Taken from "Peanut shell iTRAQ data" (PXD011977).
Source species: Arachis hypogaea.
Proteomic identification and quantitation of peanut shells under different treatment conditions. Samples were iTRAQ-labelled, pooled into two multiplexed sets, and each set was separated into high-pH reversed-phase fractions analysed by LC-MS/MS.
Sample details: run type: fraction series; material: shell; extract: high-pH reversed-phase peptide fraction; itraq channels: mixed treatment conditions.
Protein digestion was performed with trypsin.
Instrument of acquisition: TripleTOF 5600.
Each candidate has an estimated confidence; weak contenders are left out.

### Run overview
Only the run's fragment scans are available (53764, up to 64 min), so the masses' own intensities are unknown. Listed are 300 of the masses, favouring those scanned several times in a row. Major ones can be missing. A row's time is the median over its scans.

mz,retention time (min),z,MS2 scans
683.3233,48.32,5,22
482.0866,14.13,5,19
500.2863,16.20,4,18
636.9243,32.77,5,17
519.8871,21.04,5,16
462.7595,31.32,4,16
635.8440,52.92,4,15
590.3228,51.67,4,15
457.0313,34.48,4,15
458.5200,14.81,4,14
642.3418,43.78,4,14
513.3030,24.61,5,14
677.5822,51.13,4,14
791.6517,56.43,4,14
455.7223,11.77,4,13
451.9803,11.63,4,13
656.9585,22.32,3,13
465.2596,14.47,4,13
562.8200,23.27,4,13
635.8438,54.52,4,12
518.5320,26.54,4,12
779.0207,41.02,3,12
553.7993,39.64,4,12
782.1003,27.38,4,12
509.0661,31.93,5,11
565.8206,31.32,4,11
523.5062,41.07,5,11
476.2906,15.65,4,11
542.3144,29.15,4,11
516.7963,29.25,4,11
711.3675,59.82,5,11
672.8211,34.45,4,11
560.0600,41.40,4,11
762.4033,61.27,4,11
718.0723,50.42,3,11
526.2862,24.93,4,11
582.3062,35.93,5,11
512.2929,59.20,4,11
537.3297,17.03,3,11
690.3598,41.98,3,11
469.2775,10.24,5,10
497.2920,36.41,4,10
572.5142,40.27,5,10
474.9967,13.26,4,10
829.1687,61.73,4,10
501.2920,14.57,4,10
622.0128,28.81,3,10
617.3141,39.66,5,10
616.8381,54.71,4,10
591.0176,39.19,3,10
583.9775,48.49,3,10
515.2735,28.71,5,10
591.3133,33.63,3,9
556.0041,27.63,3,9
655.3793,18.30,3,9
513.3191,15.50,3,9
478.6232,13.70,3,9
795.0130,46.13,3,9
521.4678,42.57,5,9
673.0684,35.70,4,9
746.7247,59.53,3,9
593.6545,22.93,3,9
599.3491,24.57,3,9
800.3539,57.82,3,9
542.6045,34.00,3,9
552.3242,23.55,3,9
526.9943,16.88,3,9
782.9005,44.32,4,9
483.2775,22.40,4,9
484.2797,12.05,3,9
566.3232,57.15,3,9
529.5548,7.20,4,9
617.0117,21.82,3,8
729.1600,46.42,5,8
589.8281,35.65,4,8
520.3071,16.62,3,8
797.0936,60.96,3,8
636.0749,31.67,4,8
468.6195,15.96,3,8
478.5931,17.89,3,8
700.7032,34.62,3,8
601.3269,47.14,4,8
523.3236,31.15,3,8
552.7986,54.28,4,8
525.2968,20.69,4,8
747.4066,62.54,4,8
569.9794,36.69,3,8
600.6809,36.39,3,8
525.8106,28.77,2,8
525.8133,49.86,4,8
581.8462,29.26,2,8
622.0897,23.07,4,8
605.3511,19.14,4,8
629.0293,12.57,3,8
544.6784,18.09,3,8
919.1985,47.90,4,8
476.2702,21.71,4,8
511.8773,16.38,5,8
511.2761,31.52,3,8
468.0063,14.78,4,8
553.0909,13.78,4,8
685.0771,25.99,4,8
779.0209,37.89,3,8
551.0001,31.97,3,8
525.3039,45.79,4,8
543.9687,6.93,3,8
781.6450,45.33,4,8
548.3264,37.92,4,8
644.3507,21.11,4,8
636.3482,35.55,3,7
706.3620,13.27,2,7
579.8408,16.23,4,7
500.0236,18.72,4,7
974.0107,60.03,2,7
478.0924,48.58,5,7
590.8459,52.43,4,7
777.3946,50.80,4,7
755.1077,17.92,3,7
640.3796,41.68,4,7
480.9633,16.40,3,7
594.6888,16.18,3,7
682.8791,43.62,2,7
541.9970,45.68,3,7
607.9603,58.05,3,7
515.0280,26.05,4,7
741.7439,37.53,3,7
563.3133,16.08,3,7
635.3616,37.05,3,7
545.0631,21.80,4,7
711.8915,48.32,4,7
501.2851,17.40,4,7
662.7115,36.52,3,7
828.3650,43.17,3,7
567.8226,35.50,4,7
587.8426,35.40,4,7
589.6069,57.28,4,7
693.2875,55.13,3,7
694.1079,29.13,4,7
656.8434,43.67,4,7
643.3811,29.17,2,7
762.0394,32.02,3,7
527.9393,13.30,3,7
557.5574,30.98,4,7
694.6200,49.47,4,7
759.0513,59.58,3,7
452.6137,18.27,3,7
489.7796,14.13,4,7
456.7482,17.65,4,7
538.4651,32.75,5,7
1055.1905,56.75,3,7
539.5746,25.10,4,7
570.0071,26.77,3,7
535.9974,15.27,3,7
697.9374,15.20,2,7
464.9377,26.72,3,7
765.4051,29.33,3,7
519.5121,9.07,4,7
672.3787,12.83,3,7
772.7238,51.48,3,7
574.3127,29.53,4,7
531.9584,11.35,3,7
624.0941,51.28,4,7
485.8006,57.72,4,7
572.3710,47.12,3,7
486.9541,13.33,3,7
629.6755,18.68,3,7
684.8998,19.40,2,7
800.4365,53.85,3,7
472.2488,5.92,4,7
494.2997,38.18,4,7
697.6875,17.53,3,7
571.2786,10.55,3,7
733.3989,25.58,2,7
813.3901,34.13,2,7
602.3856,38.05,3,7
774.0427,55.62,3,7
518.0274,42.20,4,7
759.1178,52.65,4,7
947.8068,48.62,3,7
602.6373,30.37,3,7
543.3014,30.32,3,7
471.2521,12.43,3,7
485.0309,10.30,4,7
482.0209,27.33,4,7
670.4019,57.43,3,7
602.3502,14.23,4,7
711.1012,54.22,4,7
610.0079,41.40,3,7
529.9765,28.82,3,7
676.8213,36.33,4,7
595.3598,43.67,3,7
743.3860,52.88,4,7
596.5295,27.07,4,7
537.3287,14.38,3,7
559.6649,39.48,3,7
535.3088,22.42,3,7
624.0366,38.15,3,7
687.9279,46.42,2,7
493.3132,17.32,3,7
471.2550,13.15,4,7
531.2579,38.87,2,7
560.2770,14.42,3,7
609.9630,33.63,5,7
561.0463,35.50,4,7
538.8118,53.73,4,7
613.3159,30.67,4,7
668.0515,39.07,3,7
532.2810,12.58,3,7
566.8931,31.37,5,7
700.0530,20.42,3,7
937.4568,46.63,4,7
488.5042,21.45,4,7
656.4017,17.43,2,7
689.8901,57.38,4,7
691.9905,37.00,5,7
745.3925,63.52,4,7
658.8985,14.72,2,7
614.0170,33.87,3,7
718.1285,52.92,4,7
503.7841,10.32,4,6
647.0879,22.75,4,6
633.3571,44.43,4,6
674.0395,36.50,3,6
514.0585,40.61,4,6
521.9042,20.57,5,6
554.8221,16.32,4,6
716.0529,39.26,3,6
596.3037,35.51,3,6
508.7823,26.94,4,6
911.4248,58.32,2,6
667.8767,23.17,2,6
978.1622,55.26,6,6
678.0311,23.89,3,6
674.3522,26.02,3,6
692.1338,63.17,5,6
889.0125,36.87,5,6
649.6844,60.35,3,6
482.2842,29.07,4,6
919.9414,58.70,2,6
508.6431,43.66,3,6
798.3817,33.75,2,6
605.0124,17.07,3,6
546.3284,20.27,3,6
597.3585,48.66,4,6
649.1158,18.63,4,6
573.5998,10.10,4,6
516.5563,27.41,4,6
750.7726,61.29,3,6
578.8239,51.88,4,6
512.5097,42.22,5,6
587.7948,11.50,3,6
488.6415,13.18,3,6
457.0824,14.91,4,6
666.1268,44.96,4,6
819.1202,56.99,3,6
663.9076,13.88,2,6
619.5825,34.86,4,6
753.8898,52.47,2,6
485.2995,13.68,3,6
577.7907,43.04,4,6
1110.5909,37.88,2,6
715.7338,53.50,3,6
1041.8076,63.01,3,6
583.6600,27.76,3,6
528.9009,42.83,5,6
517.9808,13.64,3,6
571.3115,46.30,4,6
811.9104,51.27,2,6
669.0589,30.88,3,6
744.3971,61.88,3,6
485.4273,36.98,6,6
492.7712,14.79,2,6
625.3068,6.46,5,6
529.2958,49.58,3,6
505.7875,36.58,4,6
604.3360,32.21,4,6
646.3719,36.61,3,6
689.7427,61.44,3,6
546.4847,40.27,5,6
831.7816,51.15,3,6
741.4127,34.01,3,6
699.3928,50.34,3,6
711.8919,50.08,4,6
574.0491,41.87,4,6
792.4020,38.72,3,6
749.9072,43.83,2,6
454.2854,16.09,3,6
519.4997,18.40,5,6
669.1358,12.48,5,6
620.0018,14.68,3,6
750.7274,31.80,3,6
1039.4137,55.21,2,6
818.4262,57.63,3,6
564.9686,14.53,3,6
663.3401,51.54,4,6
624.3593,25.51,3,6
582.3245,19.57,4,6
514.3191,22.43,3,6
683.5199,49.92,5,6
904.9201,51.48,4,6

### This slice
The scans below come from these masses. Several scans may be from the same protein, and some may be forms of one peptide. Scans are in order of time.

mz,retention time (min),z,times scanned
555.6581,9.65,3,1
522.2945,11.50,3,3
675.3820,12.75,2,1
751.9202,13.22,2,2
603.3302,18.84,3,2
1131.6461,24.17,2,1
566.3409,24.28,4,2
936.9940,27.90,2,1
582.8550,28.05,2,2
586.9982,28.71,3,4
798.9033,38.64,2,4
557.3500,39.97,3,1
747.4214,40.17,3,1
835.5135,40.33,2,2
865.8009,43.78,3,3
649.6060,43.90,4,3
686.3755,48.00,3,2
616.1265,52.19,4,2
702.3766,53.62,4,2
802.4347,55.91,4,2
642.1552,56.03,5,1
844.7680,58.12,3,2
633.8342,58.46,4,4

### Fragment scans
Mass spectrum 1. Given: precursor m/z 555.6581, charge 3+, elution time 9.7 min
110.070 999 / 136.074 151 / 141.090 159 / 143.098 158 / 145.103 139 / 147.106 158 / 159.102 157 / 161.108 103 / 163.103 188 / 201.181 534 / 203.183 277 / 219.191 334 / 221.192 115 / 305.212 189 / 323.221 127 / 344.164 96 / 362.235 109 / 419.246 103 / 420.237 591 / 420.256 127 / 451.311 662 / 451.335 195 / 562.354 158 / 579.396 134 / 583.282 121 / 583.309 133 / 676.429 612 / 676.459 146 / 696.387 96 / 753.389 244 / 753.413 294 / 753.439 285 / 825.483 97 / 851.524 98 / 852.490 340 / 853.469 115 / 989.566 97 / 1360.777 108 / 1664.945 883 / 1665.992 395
Ion assignments: 451.311 [y1 +K[+304.2054]], 676.429 [y3 +PQ], 420.237 [b1 +[+304.2054]-D], 583.309 [b2 +Y], 696.387 [b3 +L], 753.413 [b4 +G], 852.490 [b5 +V], 562.354 [y2-NH3], 110.070 [imm H], 136.074 [imm Y], 305.212 [whole tag]
Proposed sequence: [+304.2054]-DYLGVHPQK[+304.2054]
Probability correct: 99%
Runners-up: none
From: Ferredoxin--nitrite reductase, chloroplastic (Ahy_B10g103087, A0A444X377)

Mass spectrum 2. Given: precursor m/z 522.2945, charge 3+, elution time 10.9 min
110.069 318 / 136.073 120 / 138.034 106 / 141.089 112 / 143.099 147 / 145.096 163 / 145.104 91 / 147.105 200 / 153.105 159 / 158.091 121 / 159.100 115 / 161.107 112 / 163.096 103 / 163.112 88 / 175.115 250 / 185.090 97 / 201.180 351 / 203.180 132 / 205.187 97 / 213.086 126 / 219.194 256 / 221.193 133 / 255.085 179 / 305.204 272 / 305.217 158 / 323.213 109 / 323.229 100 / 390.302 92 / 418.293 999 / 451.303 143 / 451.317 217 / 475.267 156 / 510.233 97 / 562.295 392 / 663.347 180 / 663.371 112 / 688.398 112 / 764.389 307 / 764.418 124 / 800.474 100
Ion assignments: 475.267 [y4], 562.295 [y5 +S], 663.347 [y6 +T], 764.389 [y7 +T], 418.293 [b1 +[+304.2054]-L], 800.474 [b5], 158.091 [y1-NH3], 390.302 [a1]
Proposed sequence: [+304.2054]-LPN[+0.9840]GITTSAQTR at M+1
Probability correct: 70%
Runners-up: [+304.2054]-LPNGITTSAQTR at M+2 [20%]
Deamidation and a 13C precursor both add about 1 Da.
From: Ferredoxin--nitrite reductase, chloroplastic (Ahy_B10g103087, A0A444X377)

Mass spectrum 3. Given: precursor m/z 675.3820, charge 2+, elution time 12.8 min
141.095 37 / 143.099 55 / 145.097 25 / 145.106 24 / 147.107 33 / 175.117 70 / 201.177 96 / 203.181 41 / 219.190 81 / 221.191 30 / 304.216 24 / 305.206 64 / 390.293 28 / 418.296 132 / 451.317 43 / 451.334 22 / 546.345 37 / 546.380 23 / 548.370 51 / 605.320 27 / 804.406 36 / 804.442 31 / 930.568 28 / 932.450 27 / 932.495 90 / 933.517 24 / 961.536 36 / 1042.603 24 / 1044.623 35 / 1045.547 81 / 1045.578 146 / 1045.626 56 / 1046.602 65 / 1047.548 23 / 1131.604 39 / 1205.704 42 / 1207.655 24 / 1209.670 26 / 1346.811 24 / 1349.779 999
Ion assignments: 175.117 [y1 +R], 605.320 [y5], 804.406 [y7 +QA], 932.495 [y8 +Q], 418.296 [b1 +[+304.2054]-L], 546.345 [b2 +Q], 961.536 [b6], 390.293 [a1], 933.517 [a6]
Proposed sequence: [+304.2054]-LQQASELTR
Probability correct: 98%
Runners-up: none
From: BRO1 domain-containing protein (Ahy_A09g042126, A0A445BEV0)

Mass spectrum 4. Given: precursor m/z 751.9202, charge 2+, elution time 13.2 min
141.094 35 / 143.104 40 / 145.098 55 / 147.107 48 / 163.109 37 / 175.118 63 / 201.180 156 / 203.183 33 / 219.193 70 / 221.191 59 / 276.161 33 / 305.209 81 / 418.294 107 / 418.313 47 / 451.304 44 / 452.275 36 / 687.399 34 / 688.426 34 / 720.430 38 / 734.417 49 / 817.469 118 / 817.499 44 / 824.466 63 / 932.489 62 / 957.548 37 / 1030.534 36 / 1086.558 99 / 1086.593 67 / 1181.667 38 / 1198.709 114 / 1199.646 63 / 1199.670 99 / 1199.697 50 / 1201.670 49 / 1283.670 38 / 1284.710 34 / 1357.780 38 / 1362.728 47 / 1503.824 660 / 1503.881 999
Ion assignments: 175.118 [y1 +R], 817.469 [y8], 418.294 [b1 +[+304.2054]-I], 957.548 [b7]
Proposed sequence: [+304.2054]-IGPNASISANVR
Probability correct: 90%
Runners-up: none
From: Uncharacterized protein (Ahy_B05g076064, A0A444Z2V2)

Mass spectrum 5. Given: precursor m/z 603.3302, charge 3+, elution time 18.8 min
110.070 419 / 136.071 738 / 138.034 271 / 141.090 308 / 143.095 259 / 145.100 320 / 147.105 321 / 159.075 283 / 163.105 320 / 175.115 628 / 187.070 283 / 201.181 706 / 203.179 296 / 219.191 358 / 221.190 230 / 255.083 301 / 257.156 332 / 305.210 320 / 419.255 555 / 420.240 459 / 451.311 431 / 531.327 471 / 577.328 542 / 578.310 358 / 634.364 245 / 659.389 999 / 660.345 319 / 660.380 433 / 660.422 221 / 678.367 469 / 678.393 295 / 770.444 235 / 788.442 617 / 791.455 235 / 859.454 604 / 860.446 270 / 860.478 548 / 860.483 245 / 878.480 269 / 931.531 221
Ion assignments: 531.327 [y5], 659.389 [y7 +GA], 859.454 [y9 +AE], 419.255 [b1 +[+304.2054]-N], 577.328 [b3 +TG], 678.367 [b4 +T], 791.455 [b5 +L], 878.480 [b6 +S], 257.156 [y2-NH3], 860.478 [b6-H2O], 931.531 [b7-H2O], 305.210 [whole tag]
Proposed sequence: [+304.2054]-NTGTLSAAEGAASVVR
Probability correct: 99%
Runners-up: none
From: (+)-neomenthol dehydrogenase (Ahy_A04g018363, A0A445DDG0)

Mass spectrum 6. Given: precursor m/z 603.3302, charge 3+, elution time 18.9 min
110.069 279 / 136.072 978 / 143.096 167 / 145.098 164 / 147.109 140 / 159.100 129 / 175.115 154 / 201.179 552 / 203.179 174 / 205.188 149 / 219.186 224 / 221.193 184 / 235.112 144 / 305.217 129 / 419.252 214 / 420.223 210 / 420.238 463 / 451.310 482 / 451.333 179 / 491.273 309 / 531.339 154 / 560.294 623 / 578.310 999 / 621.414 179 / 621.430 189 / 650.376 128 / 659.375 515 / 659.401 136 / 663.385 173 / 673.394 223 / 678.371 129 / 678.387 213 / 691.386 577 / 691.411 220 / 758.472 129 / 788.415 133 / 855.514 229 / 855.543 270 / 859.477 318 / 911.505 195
The same precursor as scan 5 and at about the same time. Recurring here: that scan's b1, b4 and y7.
Ion assignments: 175.115 [y1 +R], 659.375 [y7], 788.415 [y8 +E], 859.477 [y9 +A], 419.252 [b1 +[+304.2054]-N], 678.371 [b4 +TGT], 560.294 [b3-NH3], 650.376 [a4]
Proposed sequence: [+304.2054]-NTGTLSAAEGAASVVR
Probability correct: 90%
Runners-up: none
From: (+)-neomenthol dehydrogenase (Ahy_A04g018363, A0A445DDG0)

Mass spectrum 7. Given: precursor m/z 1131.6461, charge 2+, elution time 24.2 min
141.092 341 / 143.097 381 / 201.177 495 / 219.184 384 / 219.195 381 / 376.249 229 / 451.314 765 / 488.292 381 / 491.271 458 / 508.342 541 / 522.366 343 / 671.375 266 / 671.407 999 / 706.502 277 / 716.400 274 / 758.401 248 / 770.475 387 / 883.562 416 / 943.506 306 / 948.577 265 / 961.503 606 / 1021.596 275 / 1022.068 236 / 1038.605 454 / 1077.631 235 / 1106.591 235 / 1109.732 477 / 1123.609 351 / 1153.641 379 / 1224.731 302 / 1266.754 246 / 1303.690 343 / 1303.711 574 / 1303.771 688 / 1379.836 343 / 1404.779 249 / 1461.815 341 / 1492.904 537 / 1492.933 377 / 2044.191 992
Ion assignments: 451.314 [y1 +K[+304.2054]], 508.342 [y2 +G], 671.407 [y3 +Y], 770.475 [y4 +V], 883.562 [y5 +L], 1109.732 [y7 +LI], 1224.731 [y8 +D], 376.249 [b1 +[+304.2054]-A], 491.271 [b2 +D], 1038.605 [b4 +K[+304.2054]D], 1153.641 [b5 +D], 1492.904 [b8 +LIL], 1021.596 [b4-NH3]
Proposed sequence: [+304.2054]-ADK[+304.2054]DDLILVYGK[+304.2054]
Probability correct: 99%
Runners-up: none
From: ER membrane protein complex subunit 1 (Ahy_A10g048168, A0A445B4I2)

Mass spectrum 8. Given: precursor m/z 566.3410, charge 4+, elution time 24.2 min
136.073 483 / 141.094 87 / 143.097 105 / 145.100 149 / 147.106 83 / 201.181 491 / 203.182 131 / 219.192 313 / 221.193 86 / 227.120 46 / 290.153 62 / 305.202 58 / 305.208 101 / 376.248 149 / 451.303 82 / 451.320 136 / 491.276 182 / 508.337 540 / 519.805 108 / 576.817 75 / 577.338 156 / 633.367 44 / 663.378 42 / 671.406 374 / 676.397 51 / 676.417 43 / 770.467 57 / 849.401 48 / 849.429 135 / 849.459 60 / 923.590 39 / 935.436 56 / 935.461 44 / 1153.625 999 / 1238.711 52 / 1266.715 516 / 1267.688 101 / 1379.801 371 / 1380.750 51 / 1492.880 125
Same neutral mass as scan 7, in a different charge state and at about the same time. The peaks in common include scan 7's b1, b2, b5, b8, y1, y2, y3 and y4.
Ion assignments: 451.320 [y1 +K[+304.2054]], 508.337 [y2 +G], 671.406 [y3 +Y], 770.467 [y4 +V], 376.248 [b1 +[+304.2054]-A], 491.276 [b2 +D], 923.590 [b3 +K[+304.2054]], 519.805 [b4++ +D], 1153.625 [b5 +D], 1266.715 [b6 +L], 1379.801 [b7 +I], 1492.880 [b8 +L], 1238.711 [a6], 136.073 [imm Y]
Proposed sequence: [+304.2054]-ADK[+304.2054]DDLILVYGK[+304.2054]
Probability correct: 99%
Runners-up: none
From: ER membrane protein complex subunit 1 (Ahy_A10g048168, A0A445B4I2)

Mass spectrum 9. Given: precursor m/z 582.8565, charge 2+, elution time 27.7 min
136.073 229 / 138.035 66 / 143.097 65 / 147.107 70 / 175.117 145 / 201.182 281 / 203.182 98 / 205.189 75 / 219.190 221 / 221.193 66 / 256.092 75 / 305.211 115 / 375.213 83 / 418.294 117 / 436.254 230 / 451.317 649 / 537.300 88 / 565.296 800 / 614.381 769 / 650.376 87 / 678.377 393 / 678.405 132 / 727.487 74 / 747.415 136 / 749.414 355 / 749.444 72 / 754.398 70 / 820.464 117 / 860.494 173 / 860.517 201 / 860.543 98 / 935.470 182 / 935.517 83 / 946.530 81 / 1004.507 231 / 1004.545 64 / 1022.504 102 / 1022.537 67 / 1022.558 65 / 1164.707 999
Ion assignments: 175.117 [y1 +R], 747.415 [y6], 418.294 [b1 +[+304.2054]-L], 650.376 [b3 +TM], 860.494 [b5-NH3], 1164.707 [prec], 305.211 [whole tag]
Proposed sequence: [+304.2054]-LTMNILR
Probability correct: 90%
Runners-up: none
From: 3-hydroxyisobutyryl-CoA hydrolase (Ahy_A10g050669, A0A445BA00)

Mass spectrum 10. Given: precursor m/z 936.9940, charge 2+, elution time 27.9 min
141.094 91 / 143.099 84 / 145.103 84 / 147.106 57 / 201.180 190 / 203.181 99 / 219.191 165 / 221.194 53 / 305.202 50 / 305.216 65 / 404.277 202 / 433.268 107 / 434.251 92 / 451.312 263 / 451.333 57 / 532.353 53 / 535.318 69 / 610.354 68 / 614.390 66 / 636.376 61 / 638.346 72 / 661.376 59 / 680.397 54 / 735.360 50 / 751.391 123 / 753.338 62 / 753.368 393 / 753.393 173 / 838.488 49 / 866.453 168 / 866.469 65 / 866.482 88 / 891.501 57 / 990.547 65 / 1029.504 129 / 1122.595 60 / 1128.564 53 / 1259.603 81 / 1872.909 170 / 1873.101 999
Ion assignments: 451.312 [y1 +K[+304.2054]], 614.390 [y2 +Y], 1122.595 [y6], 735.360 [y9++ +MTD], 404.277 [b1 +[+304.2054]-V], 535.318 [b2 +M], 636.376 [b3 +T], 751.391 [b4 +D], 1029.504 [b6 +YD], 1128.564 [b7 +V], 1259.603 [b8 +M], 305.216 [whole tag]
Proposed sequence: [+304.2054]-VMTDYDVMYK[+304.2054]
Probability correct: 99%
Runners-up: none
From: ER membrane protein complex subunit 1 (Ahy_A10g048168, A0A445B4I2)

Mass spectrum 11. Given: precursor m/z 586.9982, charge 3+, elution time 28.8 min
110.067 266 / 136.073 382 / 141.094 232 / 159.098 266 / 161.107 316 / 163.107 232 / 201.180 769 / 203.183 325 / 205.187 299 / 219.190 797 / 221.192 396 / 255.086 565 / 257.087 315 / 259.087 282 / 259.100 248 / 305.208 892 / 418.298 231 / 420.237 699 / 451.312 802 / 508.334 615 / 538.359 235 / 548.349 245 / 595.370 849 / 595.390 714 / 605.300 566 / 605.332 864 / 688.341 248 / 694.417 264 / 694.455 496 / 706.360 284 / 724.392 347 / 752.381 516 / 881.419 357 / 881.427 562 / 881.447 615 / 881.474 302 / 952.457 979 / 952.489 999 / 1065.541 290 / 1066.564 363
Ion assignments: 451.312 [y1 +K[+304.2054]], 508.334 [y2 +G], 595.370 [y3 +S], 420.237 [b1 +[+304.2054]-D], 752.381 [b5], 881.427 [b6 +E], 952.457 [b7 +A], 1065.541 [b8 +L], 305.208 [whole tag]
Proposed sequence: [+304.2054]-DAGGFEALVSGK[+304.2054]
Probability correct: 99%
Runners-up: none
From: Plastid lipid-associated protein/fibrillin conserved domain-containing protein (Ahy_A09g045640, A0A445BMV2)

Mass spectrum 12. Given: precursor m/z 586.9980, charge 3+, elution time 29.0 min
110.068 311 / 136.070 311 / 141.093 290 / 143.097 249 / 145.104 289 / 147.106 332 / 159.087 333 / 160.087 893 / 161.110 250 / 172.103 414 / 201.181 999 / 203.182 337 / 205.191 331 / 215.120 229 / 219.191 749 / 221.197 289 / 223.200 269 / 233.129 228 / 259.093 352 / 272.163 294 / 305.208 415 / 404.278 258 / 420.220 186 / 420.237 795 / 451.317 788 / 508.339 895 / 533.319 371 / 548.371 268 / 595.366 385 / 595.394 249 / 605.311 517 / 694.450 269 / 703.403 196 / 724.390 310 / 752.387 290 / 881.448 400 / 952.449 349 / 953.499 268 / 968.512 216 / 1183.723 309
Same precursor as scan 11 and at about the same time. Shared peaks include that scan's b1, b5, y1, y2 and y3.
Ion assignments: 451.317 [y1 +K[+304.2054]], 508.339 [y2 +G], 595.366 [y3 +S], 694.450 [y4 +V], 420.237 [b1 +[+304.2054]-D], 605.311 [b4 +AGG], 752.387 [b5 +F], 881.448 [b6 +E], 724.390 [a5]
Proposed sequence: [+304.2054]-DAGGFEALVSGK[+304.2054]
Probability correct: 99%
Runners-up: none
From: Plastid lipid-associated protein/fibrillin conserved domain-containing protein (Ahy_A09g045640, A0A445BMV2)

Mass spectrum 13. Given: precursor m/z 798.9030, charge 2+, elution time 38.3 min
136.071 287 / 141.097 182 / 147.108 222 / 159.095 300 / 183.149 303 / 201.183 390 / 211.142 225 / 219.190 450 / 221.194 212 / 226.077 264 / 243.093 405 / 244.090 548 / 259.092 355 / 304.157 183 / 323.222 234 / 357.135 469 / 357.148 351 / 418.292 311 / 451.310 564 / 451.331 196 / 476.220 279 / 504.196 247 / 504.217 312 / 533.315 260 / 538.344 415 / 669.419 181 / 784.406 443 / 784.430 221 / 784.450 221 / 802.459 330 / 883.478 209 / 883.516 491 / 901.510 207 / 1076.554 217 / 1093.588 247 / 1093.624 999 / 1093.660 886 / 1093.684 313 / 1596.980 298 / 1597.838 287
Ion assignments: 451.310 [y1 +K[+304.2054]], 538.344 [y2 +S], 784.406 [y4 +DM], 883.478 [y5 +V], 1093.624 [y7 +PI], 243.093 [b2 +[+42.0106]-AE], 357.135 [b3 +N], 504.196 [b4 +F]
Proposed sequence: [+42.0106]-AENFPIVDMSK[+304.2054]
Probability correct: 99%
Runners-up: none
From: aminocyclopropanecarboxylate oxidase (Ahy_B04g069523, A0A444ZCW7)

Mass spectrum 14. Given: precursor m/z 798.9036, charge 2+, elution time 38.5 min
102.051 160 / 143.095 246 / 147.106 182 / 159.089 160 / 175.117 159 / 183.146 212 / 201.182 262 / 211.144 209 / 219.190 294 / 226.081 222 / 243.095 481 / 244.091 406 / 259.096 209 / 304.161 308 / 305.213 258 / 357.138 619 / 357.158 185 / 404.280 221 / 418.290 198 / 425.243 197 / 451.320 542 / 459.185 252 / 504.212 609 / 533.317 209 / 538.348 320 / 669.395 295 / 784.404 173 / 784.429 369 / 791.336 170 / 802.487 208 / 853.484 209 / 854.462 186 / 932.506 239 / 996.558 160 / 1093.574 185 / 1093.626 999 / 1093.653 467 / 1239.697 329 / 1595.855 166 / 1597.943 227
The same precursor as scan 13 and at about the same time. Recurring here: that scan's b2, b3, y1, y2 and y7.
Ion assignments: 451.320 [y1 +K[+304.2054]], 538.348 [y2 +S], 669.395 [y3 +M], 784.429 [y4 +D], 996.558 [y6 +IV], 1093.626 [y7 +P], 243.095 [b2 +[+42.0106]-AE], 357.138 [b3 +N], 504.212 [b4 +F], 425.243 [internal PIVD], 305.213 [whole tag]
Proposed sequence: [+42.0106]-AENFPIVDMSK[+304.2054]
Probability correct: 99%
Runners-up: none
From: aminocyclopropanecarboxylate oxidase (Ahy_B04g069523, A0A444ZCW7)

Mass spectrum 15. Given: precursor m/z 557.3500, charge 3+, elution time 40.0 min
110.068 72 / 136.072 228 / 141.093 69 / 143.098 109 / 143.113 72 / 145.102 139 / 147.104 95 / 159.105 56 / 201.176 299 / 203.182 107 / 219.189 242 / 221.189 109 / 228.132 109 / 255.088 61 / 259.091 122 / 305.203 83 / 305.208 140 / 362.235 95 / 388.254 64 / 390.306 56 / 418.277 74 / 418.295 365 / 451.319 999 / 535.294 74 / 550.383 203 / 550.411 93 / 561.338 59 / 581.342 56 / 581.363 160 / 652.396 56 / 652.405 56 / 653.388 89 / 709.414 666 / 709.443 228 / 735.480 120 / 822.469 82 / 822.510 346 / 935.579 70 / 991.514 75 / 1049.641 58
Ion assignments: 451.319 [y1 +K[+304.2054]], 550.383 [y2 +V], 735.480 [y4 +NA], 418.295 [b1 +[+304.2054]-I], 581.363 [b2 +Y], 652.396 [b3 +A], 709.414 [b4 +G], 822.510 [b5 +I], 935.579 [b6 +L], 1049.641 [b7 +N], 390.306 [a1], 228.132 [internal LN]
Proposed sequence: [+304.2054]-IYAGILNAVK[+304.2054]
Probability correct: 99%
Runners-up: none
From: Long-chain-fatty-acid--CoA ligase (Ahy_B05g078614, A0A444Z7I1)

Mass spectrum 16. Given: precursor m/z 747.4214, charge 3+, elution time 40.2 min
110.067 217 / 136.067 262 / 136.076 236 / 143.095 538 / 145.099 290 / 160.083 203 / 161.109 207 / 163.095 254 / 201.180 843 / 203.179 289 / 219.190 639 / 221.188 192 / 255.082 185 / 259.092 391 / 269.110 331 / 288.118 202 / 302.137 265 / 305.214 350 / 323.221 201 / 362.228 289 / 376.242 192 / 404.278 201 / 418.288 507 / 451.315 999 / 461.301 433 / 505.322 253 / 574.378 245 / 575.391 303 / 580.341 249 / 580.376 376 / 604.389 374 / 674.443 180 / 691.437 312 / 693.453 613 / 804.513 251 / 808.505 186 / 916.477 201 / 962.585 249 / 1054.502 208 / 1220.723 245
Ion assignments: 451.315 [y1 +K[+304.2054]], 693.453 [y3 +IE], 505.322 [b2 +[+304.2054]-LS], 604.389 [b3 +V], 691.437 [b4 +S], 804.513 [b5 +L], 962.585 [b7 +TG], 288.118 [internal TGE], 305.214 [whole tag]
Proposed sequence: [+304.2054]-LSVSLTGEELDVIEK[+304.2054]
Probability correct: 99%
Runners-up: none
From: Putative aminopyrimidine aminohydrolase (Ahy_B09g096916, A0A444XMZ6)

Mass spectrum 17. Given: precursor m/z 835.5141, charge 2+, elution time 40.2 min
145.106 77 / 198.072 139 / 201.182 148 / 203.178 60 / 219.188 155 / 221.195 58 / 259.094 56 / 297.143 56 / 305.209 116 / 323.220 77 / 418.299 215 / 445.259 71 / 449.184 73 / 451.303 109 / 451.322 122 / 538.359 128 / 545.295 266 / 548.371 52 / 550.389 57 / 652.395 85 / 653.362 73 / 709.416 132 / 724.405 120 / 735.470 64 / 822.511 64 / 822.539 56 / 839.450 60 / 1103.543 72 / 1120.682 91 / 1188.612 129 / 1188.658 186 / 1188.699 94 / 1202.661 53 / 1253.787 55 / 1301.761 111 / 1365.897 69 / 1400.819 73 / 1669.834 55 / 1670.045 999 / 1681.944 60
Same neutral mass as scan 15, at another charge and at about the same time. Recurring here: that scan's b1, b3, b4, b5, y1, y2 and y4.
Ion assignments: 451.322 [y1 +K[+304.2054]], 550.389 [y2 +V], 735.470 [y4 +NA], 418.299 [b1 +[+304.2054]-I], 652.395 [b3 +YA], 709.416 [b4 +G], 822.511 [b5 +I], 1120.682 [b8 +LNA], 1670.045 [prec]
Proposed sequence: [+304.2054]-IYAGILNAVK[+304.2054]
Probability correct: 99%
Runners-up: none
From: Long-chain-fatty-acid--CoA ligase (Ahy_B05g078614, A0A444Z7I1)

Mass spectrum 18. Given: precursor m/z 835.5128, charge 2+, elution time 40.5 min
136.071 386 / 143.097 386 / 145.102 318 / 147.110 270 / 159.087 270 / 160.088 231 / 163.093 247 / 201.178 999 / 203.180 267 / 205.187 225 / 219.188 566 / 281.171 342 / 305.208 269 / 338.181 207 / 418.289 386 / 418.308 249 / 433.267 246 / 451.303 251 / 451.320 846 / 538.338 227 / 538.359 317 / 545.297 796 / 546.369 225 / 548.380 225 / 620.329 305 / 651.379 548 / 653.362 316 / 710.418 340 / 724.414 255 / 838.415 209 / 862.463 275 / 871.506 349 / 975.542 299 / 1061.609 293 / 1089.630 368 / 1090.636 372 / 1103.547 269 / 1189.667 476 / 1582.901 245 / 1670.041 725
Ion assignments: 451.320 [y1 +K[+304.2054]], 418.289 [b1 +[+304.2054]-I], 1670.041 [prec]
Proposed sequence: [+304.2054]-IYAGILNAVK[+304.2054]
Probability correct: 55%
Runners-up: something unlisted [45%]
From: Long-chain-fatty-acid--CoA ligase (Ahy_B05g078614, A0A444Z7I1), if the peptide is right

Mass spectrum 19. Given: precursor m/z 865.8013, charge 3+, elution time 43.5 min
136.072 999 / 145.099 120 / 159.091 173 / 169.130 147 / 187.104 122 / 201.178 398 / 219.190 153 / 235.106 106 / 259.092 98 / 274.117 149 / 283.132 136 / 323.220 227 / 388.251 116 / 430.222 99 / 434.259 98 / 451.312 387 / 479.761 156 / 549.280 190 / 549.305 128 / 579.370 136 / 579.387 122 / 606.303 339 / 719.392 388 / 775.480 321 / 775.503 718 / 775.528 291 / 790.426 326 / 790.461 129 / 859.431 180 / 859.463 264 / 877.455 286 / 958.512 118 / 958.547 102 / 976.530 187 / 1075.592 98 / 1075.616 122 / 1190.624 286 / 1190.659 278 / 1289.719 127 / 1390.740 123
Ion assignments: 451.312 [y1 +K[+304.2054]], 579.370 [y2 +Q], 775.503 [y4 +PV], 388.251 [y4++], 434.259 [b1 +[+304.2054]-E], 549.280 [b2 +D], 606.303 [b3 +G], 719.392 [b4 +L], 790.426 [b5 +A], 877.455 [b6 +S], 976.530 [b7 +V], 1075.592 [b8 +V], 1190.624 [b9 +D], 1390.740 [b11 +VT], 1289.719 [y9-NH3], 859.431 [b6-H2O], 958.512 [b7-H2O]
Proposed sequence: [+304.2054]-EDGLASVVDVTTSELPVQK[+304.2054]
Probability correct: 99%
Runners-up: none
From: ER membrane protein complex subunit 1 (Ahy_A10g048168, A0A445B4I2)

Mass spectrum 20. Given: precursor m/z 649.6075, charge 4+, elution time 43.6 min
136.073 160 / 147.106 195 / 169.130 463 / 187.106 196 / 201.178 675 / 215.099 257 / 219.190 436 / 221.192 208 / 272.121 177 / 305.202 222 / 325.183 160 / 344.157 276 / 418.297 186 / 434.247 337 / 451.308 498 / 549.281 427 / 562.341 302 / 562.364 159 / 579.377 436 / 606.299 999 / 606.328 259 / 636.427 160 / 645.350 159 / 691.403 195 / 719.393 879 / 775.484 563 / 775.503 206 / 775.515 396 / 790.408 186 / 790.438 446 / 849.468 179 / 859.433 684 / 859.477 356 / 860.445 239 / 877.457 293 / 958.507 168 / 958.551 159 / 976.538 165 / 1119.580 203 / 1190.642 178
The same neutral mass as scan 19, at another charge and at about the same time. Shared peaks include that scan's b3, b4, b5, b6, b7, b9, y2 and y4.
Ion assignments: 579.377 [y2 +QK[+304.2054]], 775.503 [y4 +PV], 434.247 [b1 +[+304.2054]-E], 549.281 [b2 +D], 606.299 [b3 +G], 719.393 [b4 +L], 790.438 [b5 +A], 877.457 [b6 +S], 976.538 [b7 +V], 1190.642 [b9 +VD], 562.341 [y2-NH3], 859.433 [b6-H2O], 958.507 [b7-H2O], 849.468 [a6], 645.350 [prec-NH3++++]
Proposed sequence: [+304.2054]-EDGLASVVDVTTSELPVQK[+304.2054]
Probability correct: 99%
Runners-up: none
From: ER membrane protein complex subunit 1 (Ahy_A10g048168, A0A445B4I2)

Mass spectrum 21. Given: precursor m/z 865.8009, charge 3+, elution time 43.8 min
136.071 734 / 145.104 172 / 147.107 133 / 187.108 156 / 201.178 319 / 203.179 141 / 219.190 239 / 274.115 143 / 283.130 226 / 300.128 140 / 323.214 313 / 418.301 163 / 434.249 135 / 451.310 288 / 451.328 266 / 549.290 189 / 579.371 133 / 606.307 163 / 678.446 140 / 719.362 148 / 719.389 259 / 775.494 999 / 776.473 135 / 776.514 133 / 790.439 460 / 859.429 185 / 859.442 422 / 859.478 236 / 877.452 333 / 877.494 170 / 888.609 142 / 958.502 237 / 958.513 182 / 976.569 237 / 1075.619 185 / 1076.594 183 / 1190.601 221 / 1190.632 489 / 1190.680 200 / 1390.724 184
Same precursor as scan 19 and at about the same time. The peaks in common include that scan's b4, b5, b6, b9, b11, y1, y2 and y4.
Ion assignments: 451.310 [y1 +K[+304.2054]], 579.371 [y2 +Q], 678.446 [y3 +V], 775.494 [y4 +P], 434.249 [b1 +[+304.2054]-E], 549.290 [b2 +D], 606.307 [b3 +G], 719.389 [b4 +L], 790.439 [b5 +A], 877.452 [b6 +S], 1190.632 [b9 +VVD], 1390.724 [b11 +VT], 859.442 [b6-H2O], 958.513 [b7-H2O], 187.108 [internal SV]
Proposed sequence: [+304.2054]-EDGLASVVDVTTSELPVQK[+304.2054]
Probability correct: 99%
Runners-up: none
From: ER membrane protein complex subunit 1 (Ahy_A10g048168, A0A445B4I2)

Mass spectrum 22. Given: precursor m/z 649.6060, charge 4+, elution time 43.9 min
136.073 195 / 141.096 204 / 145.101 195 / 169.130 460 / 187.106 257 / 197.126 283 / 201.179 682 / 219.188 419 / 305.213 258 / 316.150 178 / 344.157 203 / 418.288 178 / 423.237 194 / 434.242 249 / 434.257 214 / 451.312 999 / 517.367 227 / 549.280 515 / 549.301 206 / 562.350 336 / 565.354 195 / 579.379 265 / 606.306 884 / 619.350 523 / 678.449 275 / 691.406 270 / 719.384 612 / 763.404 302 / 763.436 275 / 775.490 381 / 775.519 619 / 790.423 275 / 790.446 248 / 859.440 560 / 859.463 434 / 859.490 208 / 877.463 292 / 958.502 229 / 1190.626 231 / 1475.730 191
The same precursor as scan 20 and at about the same time. The peaks in common include scan 20's b2, b3, b4, b5, b6, b9, y2 and y4.
Ion assignments: 451.312 [y1 +K[+304.2054]], 579.379 [y2 +Q], 678.449 [y3 +V], 775.490 [y4 +P], 434.257 [b1 +[+304.2054]-E], 549.280 [b2 +D], 606.306 [b3 +G], 719.384 [b4 +L], 790.423 [b5 +A], 877.463 [b6 +S], 1190.626 [b9 +VVD], 562.350 [y2-NH3], 859.440 [b6-H2O], 958.502 [b7-H2O], 316.150 [internal DVT], 305.213 [whole tag]
Proposed sequence: [+304.2054]-EDGLASVVDVTTSELPVQK[+304.2054]
Probability correct: 99%
Runners-up: none
From: ER membrane protein complex subunit 1 (Ahy_A10g048168, A0A445B4I2)

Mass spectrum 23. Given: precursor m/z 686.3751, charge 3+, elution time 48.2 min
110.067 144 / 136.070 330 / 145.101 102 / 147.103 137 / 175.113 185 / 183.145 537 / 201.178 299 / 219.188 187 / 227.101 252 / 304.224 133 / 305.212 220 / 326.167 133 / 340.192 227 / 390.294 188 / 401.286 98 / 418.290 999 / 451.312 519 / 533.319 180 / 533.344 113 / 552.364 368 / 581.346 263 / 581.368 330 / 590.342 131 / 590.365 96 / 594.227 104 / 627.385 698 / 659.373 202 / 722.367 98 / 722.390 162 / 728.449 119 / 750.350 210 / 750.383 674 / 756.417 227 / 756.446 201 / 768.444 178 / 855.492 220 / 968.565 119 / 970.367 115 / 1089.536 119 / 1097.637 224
Ion assignments: 401.286 [y3 +ILR], 627.385 [y5 +PE], 756.417 [y6 +E], 855.492 [y7 +V], 968.565 [y8 +L], 1097.637 [y9 +E], 418.290 [b1 +[+304.2054]-I], 533.319 [b2 +N[+0.9840]], 590.342 [b3 +G], 750.383 [b4 +C[+57.0215]], 1089.536 [b7 +PIE], 390.294 [a1], 326.167 [internal VEP], 305.212 [whole tag]
Proposed sequence: [+304.2054]-IN[+0.9840]GC[+57.0215]PIELVEPEILR
Probability correct: 99%
Runners-up: none
From: 40S ribosomal protein S16 (Ahy_B10g103225, A0A444X3E3)

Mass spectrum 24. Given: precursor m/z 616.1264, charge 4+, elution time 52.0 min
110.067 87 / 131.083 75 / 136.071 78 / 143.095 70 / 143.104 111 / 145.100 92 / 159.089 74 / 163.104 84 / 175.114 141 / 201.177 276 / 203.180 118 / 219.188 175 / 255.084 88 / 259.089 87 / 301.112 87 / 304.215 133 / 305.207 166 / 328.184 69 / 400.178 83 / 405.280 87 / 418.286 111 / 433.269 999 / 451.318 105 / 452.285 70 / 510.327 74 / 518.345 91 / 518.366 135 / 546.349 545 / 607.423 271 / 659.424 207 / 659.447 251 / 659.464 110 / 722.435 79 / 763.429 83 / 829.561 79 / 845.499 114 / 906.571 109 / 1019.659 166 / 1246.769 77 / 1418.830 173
Ion assignments: 607.423 [y2 +K[+304.2054]R], 304.215 [y2++], 722.435 [y3 +D], 906.571 [y5 +AL], 1019.659 [y6 +L], 510.327 [y6++], 1246.769 [y8 +QV], 1418.830 [y10 +GD], 845.499 [y13++ +GTI], 433.269 [b1 +[+304.2054]-Q], 546.349 [b2 +L], 659.447 [b3 +L], 829.561 [b5 +IG], 405.280 [a1], 518.366 [a2]
Proposed sequence: [+304.2054]-QLLIGTIGDQVLALDK[+304.2054]R
Probability correct: 99%
Runners-up: none
From: ER membrane protein complex subunit 1 (Ahy_A10g048168, A0A445B4I2)

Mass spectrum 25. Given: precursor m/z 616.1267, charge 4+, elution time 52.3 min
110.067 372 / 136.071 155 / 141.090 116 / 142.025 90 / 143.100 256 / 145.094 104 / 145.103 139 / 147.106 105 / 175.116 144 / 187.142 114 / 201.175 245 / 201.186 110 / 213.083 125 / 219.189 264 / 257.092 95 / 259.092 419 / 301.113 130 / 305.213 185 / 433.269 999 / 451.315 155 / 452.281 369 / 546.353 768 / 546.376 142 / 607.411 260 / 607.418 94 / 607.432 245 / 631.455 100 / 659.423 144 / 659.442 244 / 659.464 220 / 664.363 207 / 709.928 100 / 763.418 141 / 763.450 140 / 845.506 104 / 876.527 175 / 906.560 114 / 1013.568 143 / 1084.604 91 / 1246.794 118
The same precursor as scan 24 and at about the same time. Shared peaks include that scan's b1, b2, b3, y2, y5, y8 and y13++.
Ion assignments: 175.116 [y1 +R], 607.418 [y2 +K[+304.2054]], 906.560 [y5 +ALD], 1246.794 [y8 +QVL], 709.928 [y10++ +GD], 845.506 [y13++ +GTI], 433.269 [b1 +[+304.2054]-Q], 546.353 [b2 +L], 659.442 [b3 +L], 631.455 [a3], 301.113 [internal GDQ], 305.213 [whole tag]
Proposed sequence: [+304.2054]-QLLIGTIGDQVLALDK[+304.2054]R
Probability correct: 99%
Runners-up: none
From: ER membrane protein complex subunit 1 (Ahy_A10g048168, A0A445B4I2)

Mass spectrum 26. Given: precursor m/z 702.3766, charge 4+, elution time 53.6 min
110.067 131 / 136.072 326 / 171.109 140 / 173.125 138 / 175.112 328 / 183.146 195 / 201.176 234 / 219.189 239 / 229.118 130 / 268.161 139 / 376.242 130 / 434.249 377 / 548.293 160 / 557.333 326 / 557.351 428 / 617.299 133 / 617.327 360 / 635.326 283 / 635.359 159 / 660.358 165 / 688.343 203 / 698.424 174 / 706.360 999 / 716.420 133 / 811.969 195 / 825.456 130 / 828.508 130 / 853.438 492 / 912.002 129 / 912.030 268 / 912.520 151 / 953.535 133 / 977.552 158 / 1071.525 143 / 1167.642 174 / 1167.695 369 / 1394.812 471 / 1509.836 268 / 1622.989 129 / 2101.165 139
Ion assignments: 557.333 [y5], 828.508 [y8 +SAL], 1167.695 [y11 +PIE], 1394.812 [y13 +AR], 1509.836 [y14 +D], 811.969 [y15++ +L], 912.030 [y17++ +SI], 977.552 [y18++ +M], 2101.165 [y19 +F], 434.249 [b1 +[+304.2054]-E], 548.293 [b2 +N], 635.326 [b3 +S], 706.360 [b4 +A], 853.438 [b5 +F], 1071.525 [b7 +MS], 617.327 [b3-H2O], 229.118 [internal LD]
Proposed sequence: [+304.2054]-ENSAFMSILDARPIESALPTLAR
Probability correct: 99%
Runners-up: none
From: BRO1 domain-containing protein (Ahy_A09g042126, A0A445BEV0)

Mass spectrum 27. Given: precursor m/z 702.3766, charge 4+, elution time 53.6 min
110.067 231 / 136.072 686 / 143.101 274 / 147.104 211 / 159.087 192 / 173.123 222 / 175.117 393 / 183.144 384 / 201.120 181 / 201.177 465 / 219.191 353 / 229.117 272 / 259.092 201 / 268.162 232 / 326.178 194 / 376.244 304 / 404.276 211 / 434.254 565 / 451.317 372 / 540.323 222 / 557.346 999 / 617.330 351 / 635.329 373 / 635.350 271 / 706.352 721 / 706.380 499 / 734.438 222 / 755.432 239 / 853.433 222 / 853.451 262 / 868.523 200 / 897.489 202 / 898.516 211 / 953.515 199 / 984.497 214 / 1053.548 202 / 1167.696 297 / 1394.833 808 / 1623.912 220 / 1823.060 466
Same precursor as scan 26 and at about the same time. Recurring here: scan 26's b1, b3, b5, y5, y11 and y13.
Ion assignments: 175.117 [y1 +R], 557.346 [y5], 1167.696 [y11], 1394.833 [y13 +AR], 755.432 [y14++ +D], 868.523 [y16++ +IL], 1823.060 [y17 +S], 434.254 [b1 +[+304.2054]-E], 635.329 [b3 +NS], 706.380 [b4 +A], 853.433 [b5 +F], 984.497 [b6 +M], 540.323 [y5-NH3], 617.330 [b3-H2O]
Proposed sequence: [+304.2054]-ENSAFMSILDARPIESALPTLAR
Probability correct: 99%
Runners-up: none
From: BRO1 domain-containing protein (Ahy_A09g042126, A0A445BEV0)

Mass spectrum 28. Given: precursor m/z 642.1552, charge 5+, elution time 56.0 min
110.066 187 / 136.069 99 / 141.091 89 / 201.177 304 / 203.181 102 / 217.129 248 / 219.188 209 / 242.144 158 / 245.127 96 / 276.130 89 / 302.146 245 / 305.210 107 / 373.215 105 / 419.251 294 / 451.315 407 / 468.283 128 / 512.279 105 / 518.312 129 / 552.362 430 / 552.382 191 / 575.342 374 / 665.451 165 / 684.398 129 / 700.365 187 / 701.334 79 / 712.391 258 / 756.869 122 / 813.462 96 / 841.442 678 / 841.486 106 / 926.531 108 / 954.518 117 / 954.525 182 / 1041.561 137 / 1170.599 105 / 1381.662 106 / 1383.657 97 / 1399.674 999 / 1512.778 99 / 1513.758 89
Ion assignments: 451.315 [y1 +K[+304.2054]], 552.362 [y2 +T], 665.451 [y3 +I], 419.251 [b1 +[+304.2054]-N], 518.312 [b2 +V], 575.342 [b3 +G], 712.391 [b4 +H], 841.442 [b5 +E], 954.525 [b6 +I], 1041.561 [b7 +S], 1170.599 [b8 +E], 1399.674 [b10 +ND], 1512.778 [b11 +L], 756.869 [b11++], 512.279 [b7-H2O++], 1381.662 [b10-H2O], 926.531 [a6], 245.127 [internal PF], 302.146 [internal PFG], 305.210 [whole tag]
Proposed sequence: [+304.2054]-NVGHEISENDLLQLFQPFGVITK[+304.2054]
Probability correct: 99%
Runners-up: none
From: RRM domain-containing protein (Ahy_B09g099331, A0A444XTG5)

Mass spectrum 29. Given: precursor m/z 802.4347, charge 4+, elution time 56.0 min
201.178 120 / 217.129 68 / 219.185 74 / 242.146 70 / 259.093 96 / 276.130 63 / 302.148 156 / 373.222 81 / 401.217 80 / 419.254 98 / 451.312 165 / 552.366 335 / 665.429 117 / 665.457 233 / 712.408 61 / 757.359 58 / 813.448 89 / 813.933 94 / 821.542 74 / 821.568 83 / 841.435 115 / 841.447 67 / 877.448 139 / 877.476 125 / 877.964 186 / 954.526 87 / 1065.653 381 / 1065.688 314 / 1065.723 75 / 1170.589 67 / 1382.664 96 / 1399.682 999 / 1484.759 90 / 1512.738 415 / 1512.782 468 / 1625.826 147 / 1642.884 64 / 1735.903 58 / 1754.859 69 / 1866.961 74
Same neutral mass as scan 28, at another charge and at about the same time. Shared peaks include that scan's b4, b5, b6, b8, b10, y1, y2 and y3.
Ion assignments: 451.312 [y1 +K[+304.2054]], 552.366 [y2 +T], 665.457 [y3 +I], 821.542 [y5 +GV], 1065.653 [y7 +PF], 419.254 [b1 +[+304.2054]-N], 712.408 [b4 +VGH], 841.447 [b5 +E], 954.526 [b6 +I], 1170.589 [b8 +SE], 1399.682 [b10 +ND], 1512.738 [b11 +L], 1625.826 [b12 +L], 877.448 [b13++ +Q], 1866.961 [b14 +L], 1382.664 [b10-NH3], 1735.903 [b13-H2O], 813.448 [a5], 1484.759 [a11], 302.148 [internal PFG], 401.217 [internal PFGV]
Proposed sequence: [+304.2054]-NVGHEISENDLLQLFQPFGVITK[+304.2054]
Probability correct: 99%
Runners-up: none
From: RRM domain-containing protein (Ahy_B09g099331, A0A444XTG5)

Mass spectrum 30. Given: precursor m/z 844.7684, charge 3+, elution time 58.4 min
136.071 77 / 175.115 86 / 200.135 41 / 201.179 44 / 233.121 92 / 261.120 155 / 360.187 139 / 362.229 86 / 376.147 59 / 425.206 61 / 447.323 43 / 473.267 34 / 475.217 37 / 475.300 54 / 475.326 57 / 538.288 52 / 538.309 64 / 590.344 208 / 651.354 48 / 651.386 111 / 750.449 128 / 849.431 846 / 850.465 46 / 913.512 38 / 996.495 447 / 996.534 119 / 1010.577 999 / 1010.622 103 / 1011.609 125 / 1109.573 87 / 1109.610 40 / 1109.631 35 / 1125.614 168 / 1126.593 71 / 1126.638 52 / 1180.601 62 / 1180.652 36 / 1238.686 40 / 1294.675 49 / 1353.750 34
Ion assignments: 538.309 [y4], 651.386 [y5 +I], 750.449 [y6 +V], 913.512 [y7 +Y], 1010.577 [y8 +P], 1125.614 [y9 +D], 1238.686 [y10 +I], 362.229 [b1 +[+304.2054]-G], 475.326 [b2 +L], 590.344 [b3 +D], 849.431 [b6 +GSD], 996.495 [b7 +F], 1109.573 [b8 +L], 1180.601 [b9 +A], 1294.675 [b10 +N], 447.323 [a2]
Proposed sequence: [+304.2054]-GLDGSDFLANIDPYVILSYR
Probability correct: 99%
Runners-up: none
From: C2 domain-containing protein (Ahy_B02g058041, A0A445ADP2)

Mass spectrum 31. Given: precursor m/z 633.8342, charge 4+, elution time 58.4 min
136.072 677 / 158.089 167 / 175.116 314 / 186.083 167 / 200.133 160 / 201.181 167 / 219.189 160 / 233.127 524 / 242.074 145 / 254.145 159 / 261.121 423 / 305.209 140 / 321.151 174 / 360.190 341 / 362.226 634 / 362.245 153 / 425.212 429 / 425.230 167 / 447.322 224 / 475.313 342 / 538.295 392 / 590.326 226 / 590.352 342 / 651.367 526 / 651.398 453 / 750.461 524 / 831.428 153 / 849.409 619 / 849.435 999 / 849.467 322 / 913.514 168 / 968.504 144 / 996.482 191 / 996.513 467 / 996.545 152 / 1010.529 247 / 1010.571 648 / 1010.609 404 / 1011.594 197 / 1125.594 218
Same neutral mass as scan 30, at another charge and at about the same time. Recurring here: that scan's b3, b6, b7, y4, y6, y7, y8 and y9.
Ion assignments: 175.116 [y1 +R], 425.212 [y3 +SY], 538.295 [y4 +L], 750.461 [y6 +VI], 913.514 [y7 +Y], 1010.571 [y8 +P], 1125.594 [y9 +D], 475.313 [b2 +[+304.2054]-GL], 590.352 [b3 +D], 849.435 [b6 +GSD], 996.482 [b7 +F], 321.151 [y2-NH3], 831.428 [b6-H2O], 447.322 [a2], 968.504 [a7], 360.190 [internal PYV]
Proposed sequence: [+304.2054]-GLDGSDFLANIDPYVILSYR
Probability correct: 99%
Runners-up: none
From: C2 domain-containing protein (Ahy_B02g058041, A0A445ADP2)

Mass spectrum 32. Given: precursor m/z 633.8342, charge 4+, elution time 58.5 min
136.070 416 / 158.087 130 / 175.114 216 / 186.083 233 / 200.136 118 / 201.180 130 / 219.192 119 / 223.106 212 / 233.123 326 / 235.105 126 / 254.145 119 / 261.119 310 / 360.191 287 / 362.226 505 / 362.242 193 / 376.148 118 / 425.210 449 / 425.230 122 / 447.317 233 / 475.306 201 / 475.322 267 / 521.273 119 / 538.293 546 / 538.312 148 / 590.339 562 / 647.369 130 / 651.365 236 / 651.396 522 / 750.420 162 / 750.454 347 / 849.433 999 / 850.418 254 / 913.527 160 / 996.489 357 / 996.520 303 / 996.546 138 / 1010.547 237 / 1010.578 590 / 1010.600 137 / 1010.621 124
The same precursor as scan 31 and at about the same time. The peaks in common include scan 31's b3, b6, b7, y3, y4, y6, y7 and y8.
Ion assignments: 425.210 [y3 +SYR], 538.293 [y4 +L], 750.454 [y6 +VI], 913.527 [y7 +Y], 1010.578 [y8 +P], 475.322 [b2 +[+304.2054]-GL], 590.339 [b3 +D], 647.369 [b4 +G], 849.433 [b6 +SD], 996.489 [b7 +F], 521.273 [y4-NH3], 447.317 [a2], 360.191 [internal PYV]
Proposed sequence: [+304.2054]-GLDGSDFLANIDPYVILSYR
Probability correct: 99%
Runners-up: none
From: C2 domain-containing protein (Ahy_B02g058041, A0A445ADP2)

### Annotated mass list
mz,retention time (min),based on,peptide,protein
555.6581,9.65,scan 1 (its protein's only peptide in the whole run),[+304.2054]-DYLGVHPQK[+304.2054],"Ferredoxin--nitrite reductase, chloroplastic (A0A444X377) (rests on one peptide)"
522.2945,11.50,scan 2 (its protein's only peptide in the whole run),[+304.2054]-LPN[+0.9840]GITTSAQTR at M+1 (uncertain),"Ferredoxin--nitrite reductase, chloroplastic (A0A444X377) (rests on one peptide)"
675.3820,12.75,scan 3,[+304.2054]-LQQASELTR,BRO1 domain-containing protein (A0A445BEV0)
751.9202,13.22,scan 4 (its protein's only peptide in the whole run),[+304.2054]-IGPNASISANVR,Uncharacterized protein (A0A444Z2V2) (rests on one peptide)
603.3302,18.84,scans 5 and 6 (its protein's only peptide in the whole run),[+304.2054]-NTGTLSAAEGAASVVR,(+)-neomenthol dehydrogenase (A0A445DDG0) (rests on one peptide)
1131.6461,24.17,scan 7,[+304.2054]-ADK[+304.2054]DDLILVYGK[+304.2054],ER membrane protein complex subunit 1 (A0A445B4I2)
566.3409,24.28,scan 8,[+304.2054]-ADK[+304.2054]DDLILVYGK[+304.2054],ER membrane protein complex subunit 1 (A0A445B4I2)
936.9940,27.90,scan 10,[+304.2054]-VMTDYDVMYK[+304.2054],ER membrane protein complex subunit 1 (A0A445B4I2)
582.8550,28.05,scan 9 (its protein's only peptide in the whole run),[+304.2054]-LTMNILR,3-hydroxyisobutyryl-CoA hydrolase (A0A445BA00) (rests on one peptide)
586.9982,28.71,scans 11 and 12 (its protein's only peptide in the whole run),[+304.2054]-DAGGFEALVSGK[+304.2054],Plastid lipid-associated protein/fibrillin conserved domain-containing protein (A0A445BMV2) (rests on one peptide)
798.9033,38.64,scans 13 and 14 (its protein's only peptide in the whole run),[+42.0106]-AENFPIVDMSK[+304.2054],aminocyclopropanecarboxylate oxidase (A0A444ZCW7) (rests on one peptide)
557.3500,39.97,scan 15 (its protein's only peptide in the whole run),[+304.2054]-IYAGILNAVK[+304.2054],Long-chain-fatty-acid--CoA ligase (A0A444Z7I1) (rests on one peptide)
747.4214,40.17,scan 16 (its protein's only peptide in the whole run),[+304.2054]-LSVSLTGEELDVIEK[+304.2054],Putative aminopyrimidine aminohydrolase (A0A444XMZ6) (rests on one peptide)
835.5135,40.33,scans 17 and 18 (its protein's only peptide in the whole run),[+304.2054]-IYAGILNAVK[+304.2054],Long-chain-fatty-acid--CoA ligase (A0A444Z7I1) (rests on one peptide)
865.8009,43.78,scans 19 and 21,[+304.2054]-EDGLASVVDVTTSELPVQK[+304.2054],ER membrane protein complex subunit 1 (A0A445B4I2)
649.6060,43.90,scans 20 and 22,[+304.2054]-EDGLASVVDVTTSELPVQK[+304.2054],ER membrane protein complex subunit 1 (A0A445B4I2)
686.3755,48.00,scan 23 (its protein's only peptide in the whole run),[+304.2054]-IN[+0.9840]GC[+57.0215]PIELVEPEILR,40S ribosomal protein S16 (A0A444X3E3) (rests on one peptide)
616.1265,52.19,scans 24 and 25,[+304.2054]-QLLIGTIGDQVLALDK[+304.2054]R,ER membrane protein complex subunit 1 (A0A445B4I2)
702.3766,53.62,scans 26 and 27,[+304.2054]-ENSAFMSILDARPIESALPTLAR,BRO1 domain-containing protein (A0A445BEV0)
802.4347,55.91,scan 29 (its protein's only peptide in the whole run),[+304.2054]-NVGHEISENDLLQLFQPFGVITK[+304.2054],RRM domain-containing protein (A0A444XTG5) (rests on one peptide)
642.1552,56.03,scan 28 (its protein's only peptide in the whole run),[+304.2054]-NVGHEISENDLLQLFQPFGVITK[+304.2054],RRM domain-containing protein (A0A444XTG5) (rests on one peptide)
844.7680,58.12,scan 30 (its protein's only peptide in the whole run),[+304.2054]-GLDGSDFLANIDPYVILSYR,C2 domain-containing protein (A0A445ADP2) (rests on one peptide)
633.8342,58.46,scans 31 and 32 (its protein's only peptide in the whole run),[+304.2054]-GLDGSDFLANIDPYVILSYR,C2 domain-containing protein (A0A445ADP2) (rests on one peptide)

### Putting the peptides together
- Scans 1 and 2: 2 peptides of Ferredoxin--nitrite reductase, chloroplastic (Ahy_B10g103087, A0A444X377). These scans cover residues 143-154 and 383-391 of its 594 residues.
- Scans 3, 26 and 27: 2 peptides of BRO1 domain-containing protein (Ahy_A09g042126, A0A445BEV0). These scans cover residues 402-410 and 533-555 of its 905 residues.
- Scans 7, 8, 10, 19, 20, 21, 22, 24 and 25: 4 peptides of ER membrane protein complex subunit 1 (Ahy_A10g048168, A0A445B4I2). These scans cover residues 141-152, 407-425, 694-703 and 848-864 of its 981 residues.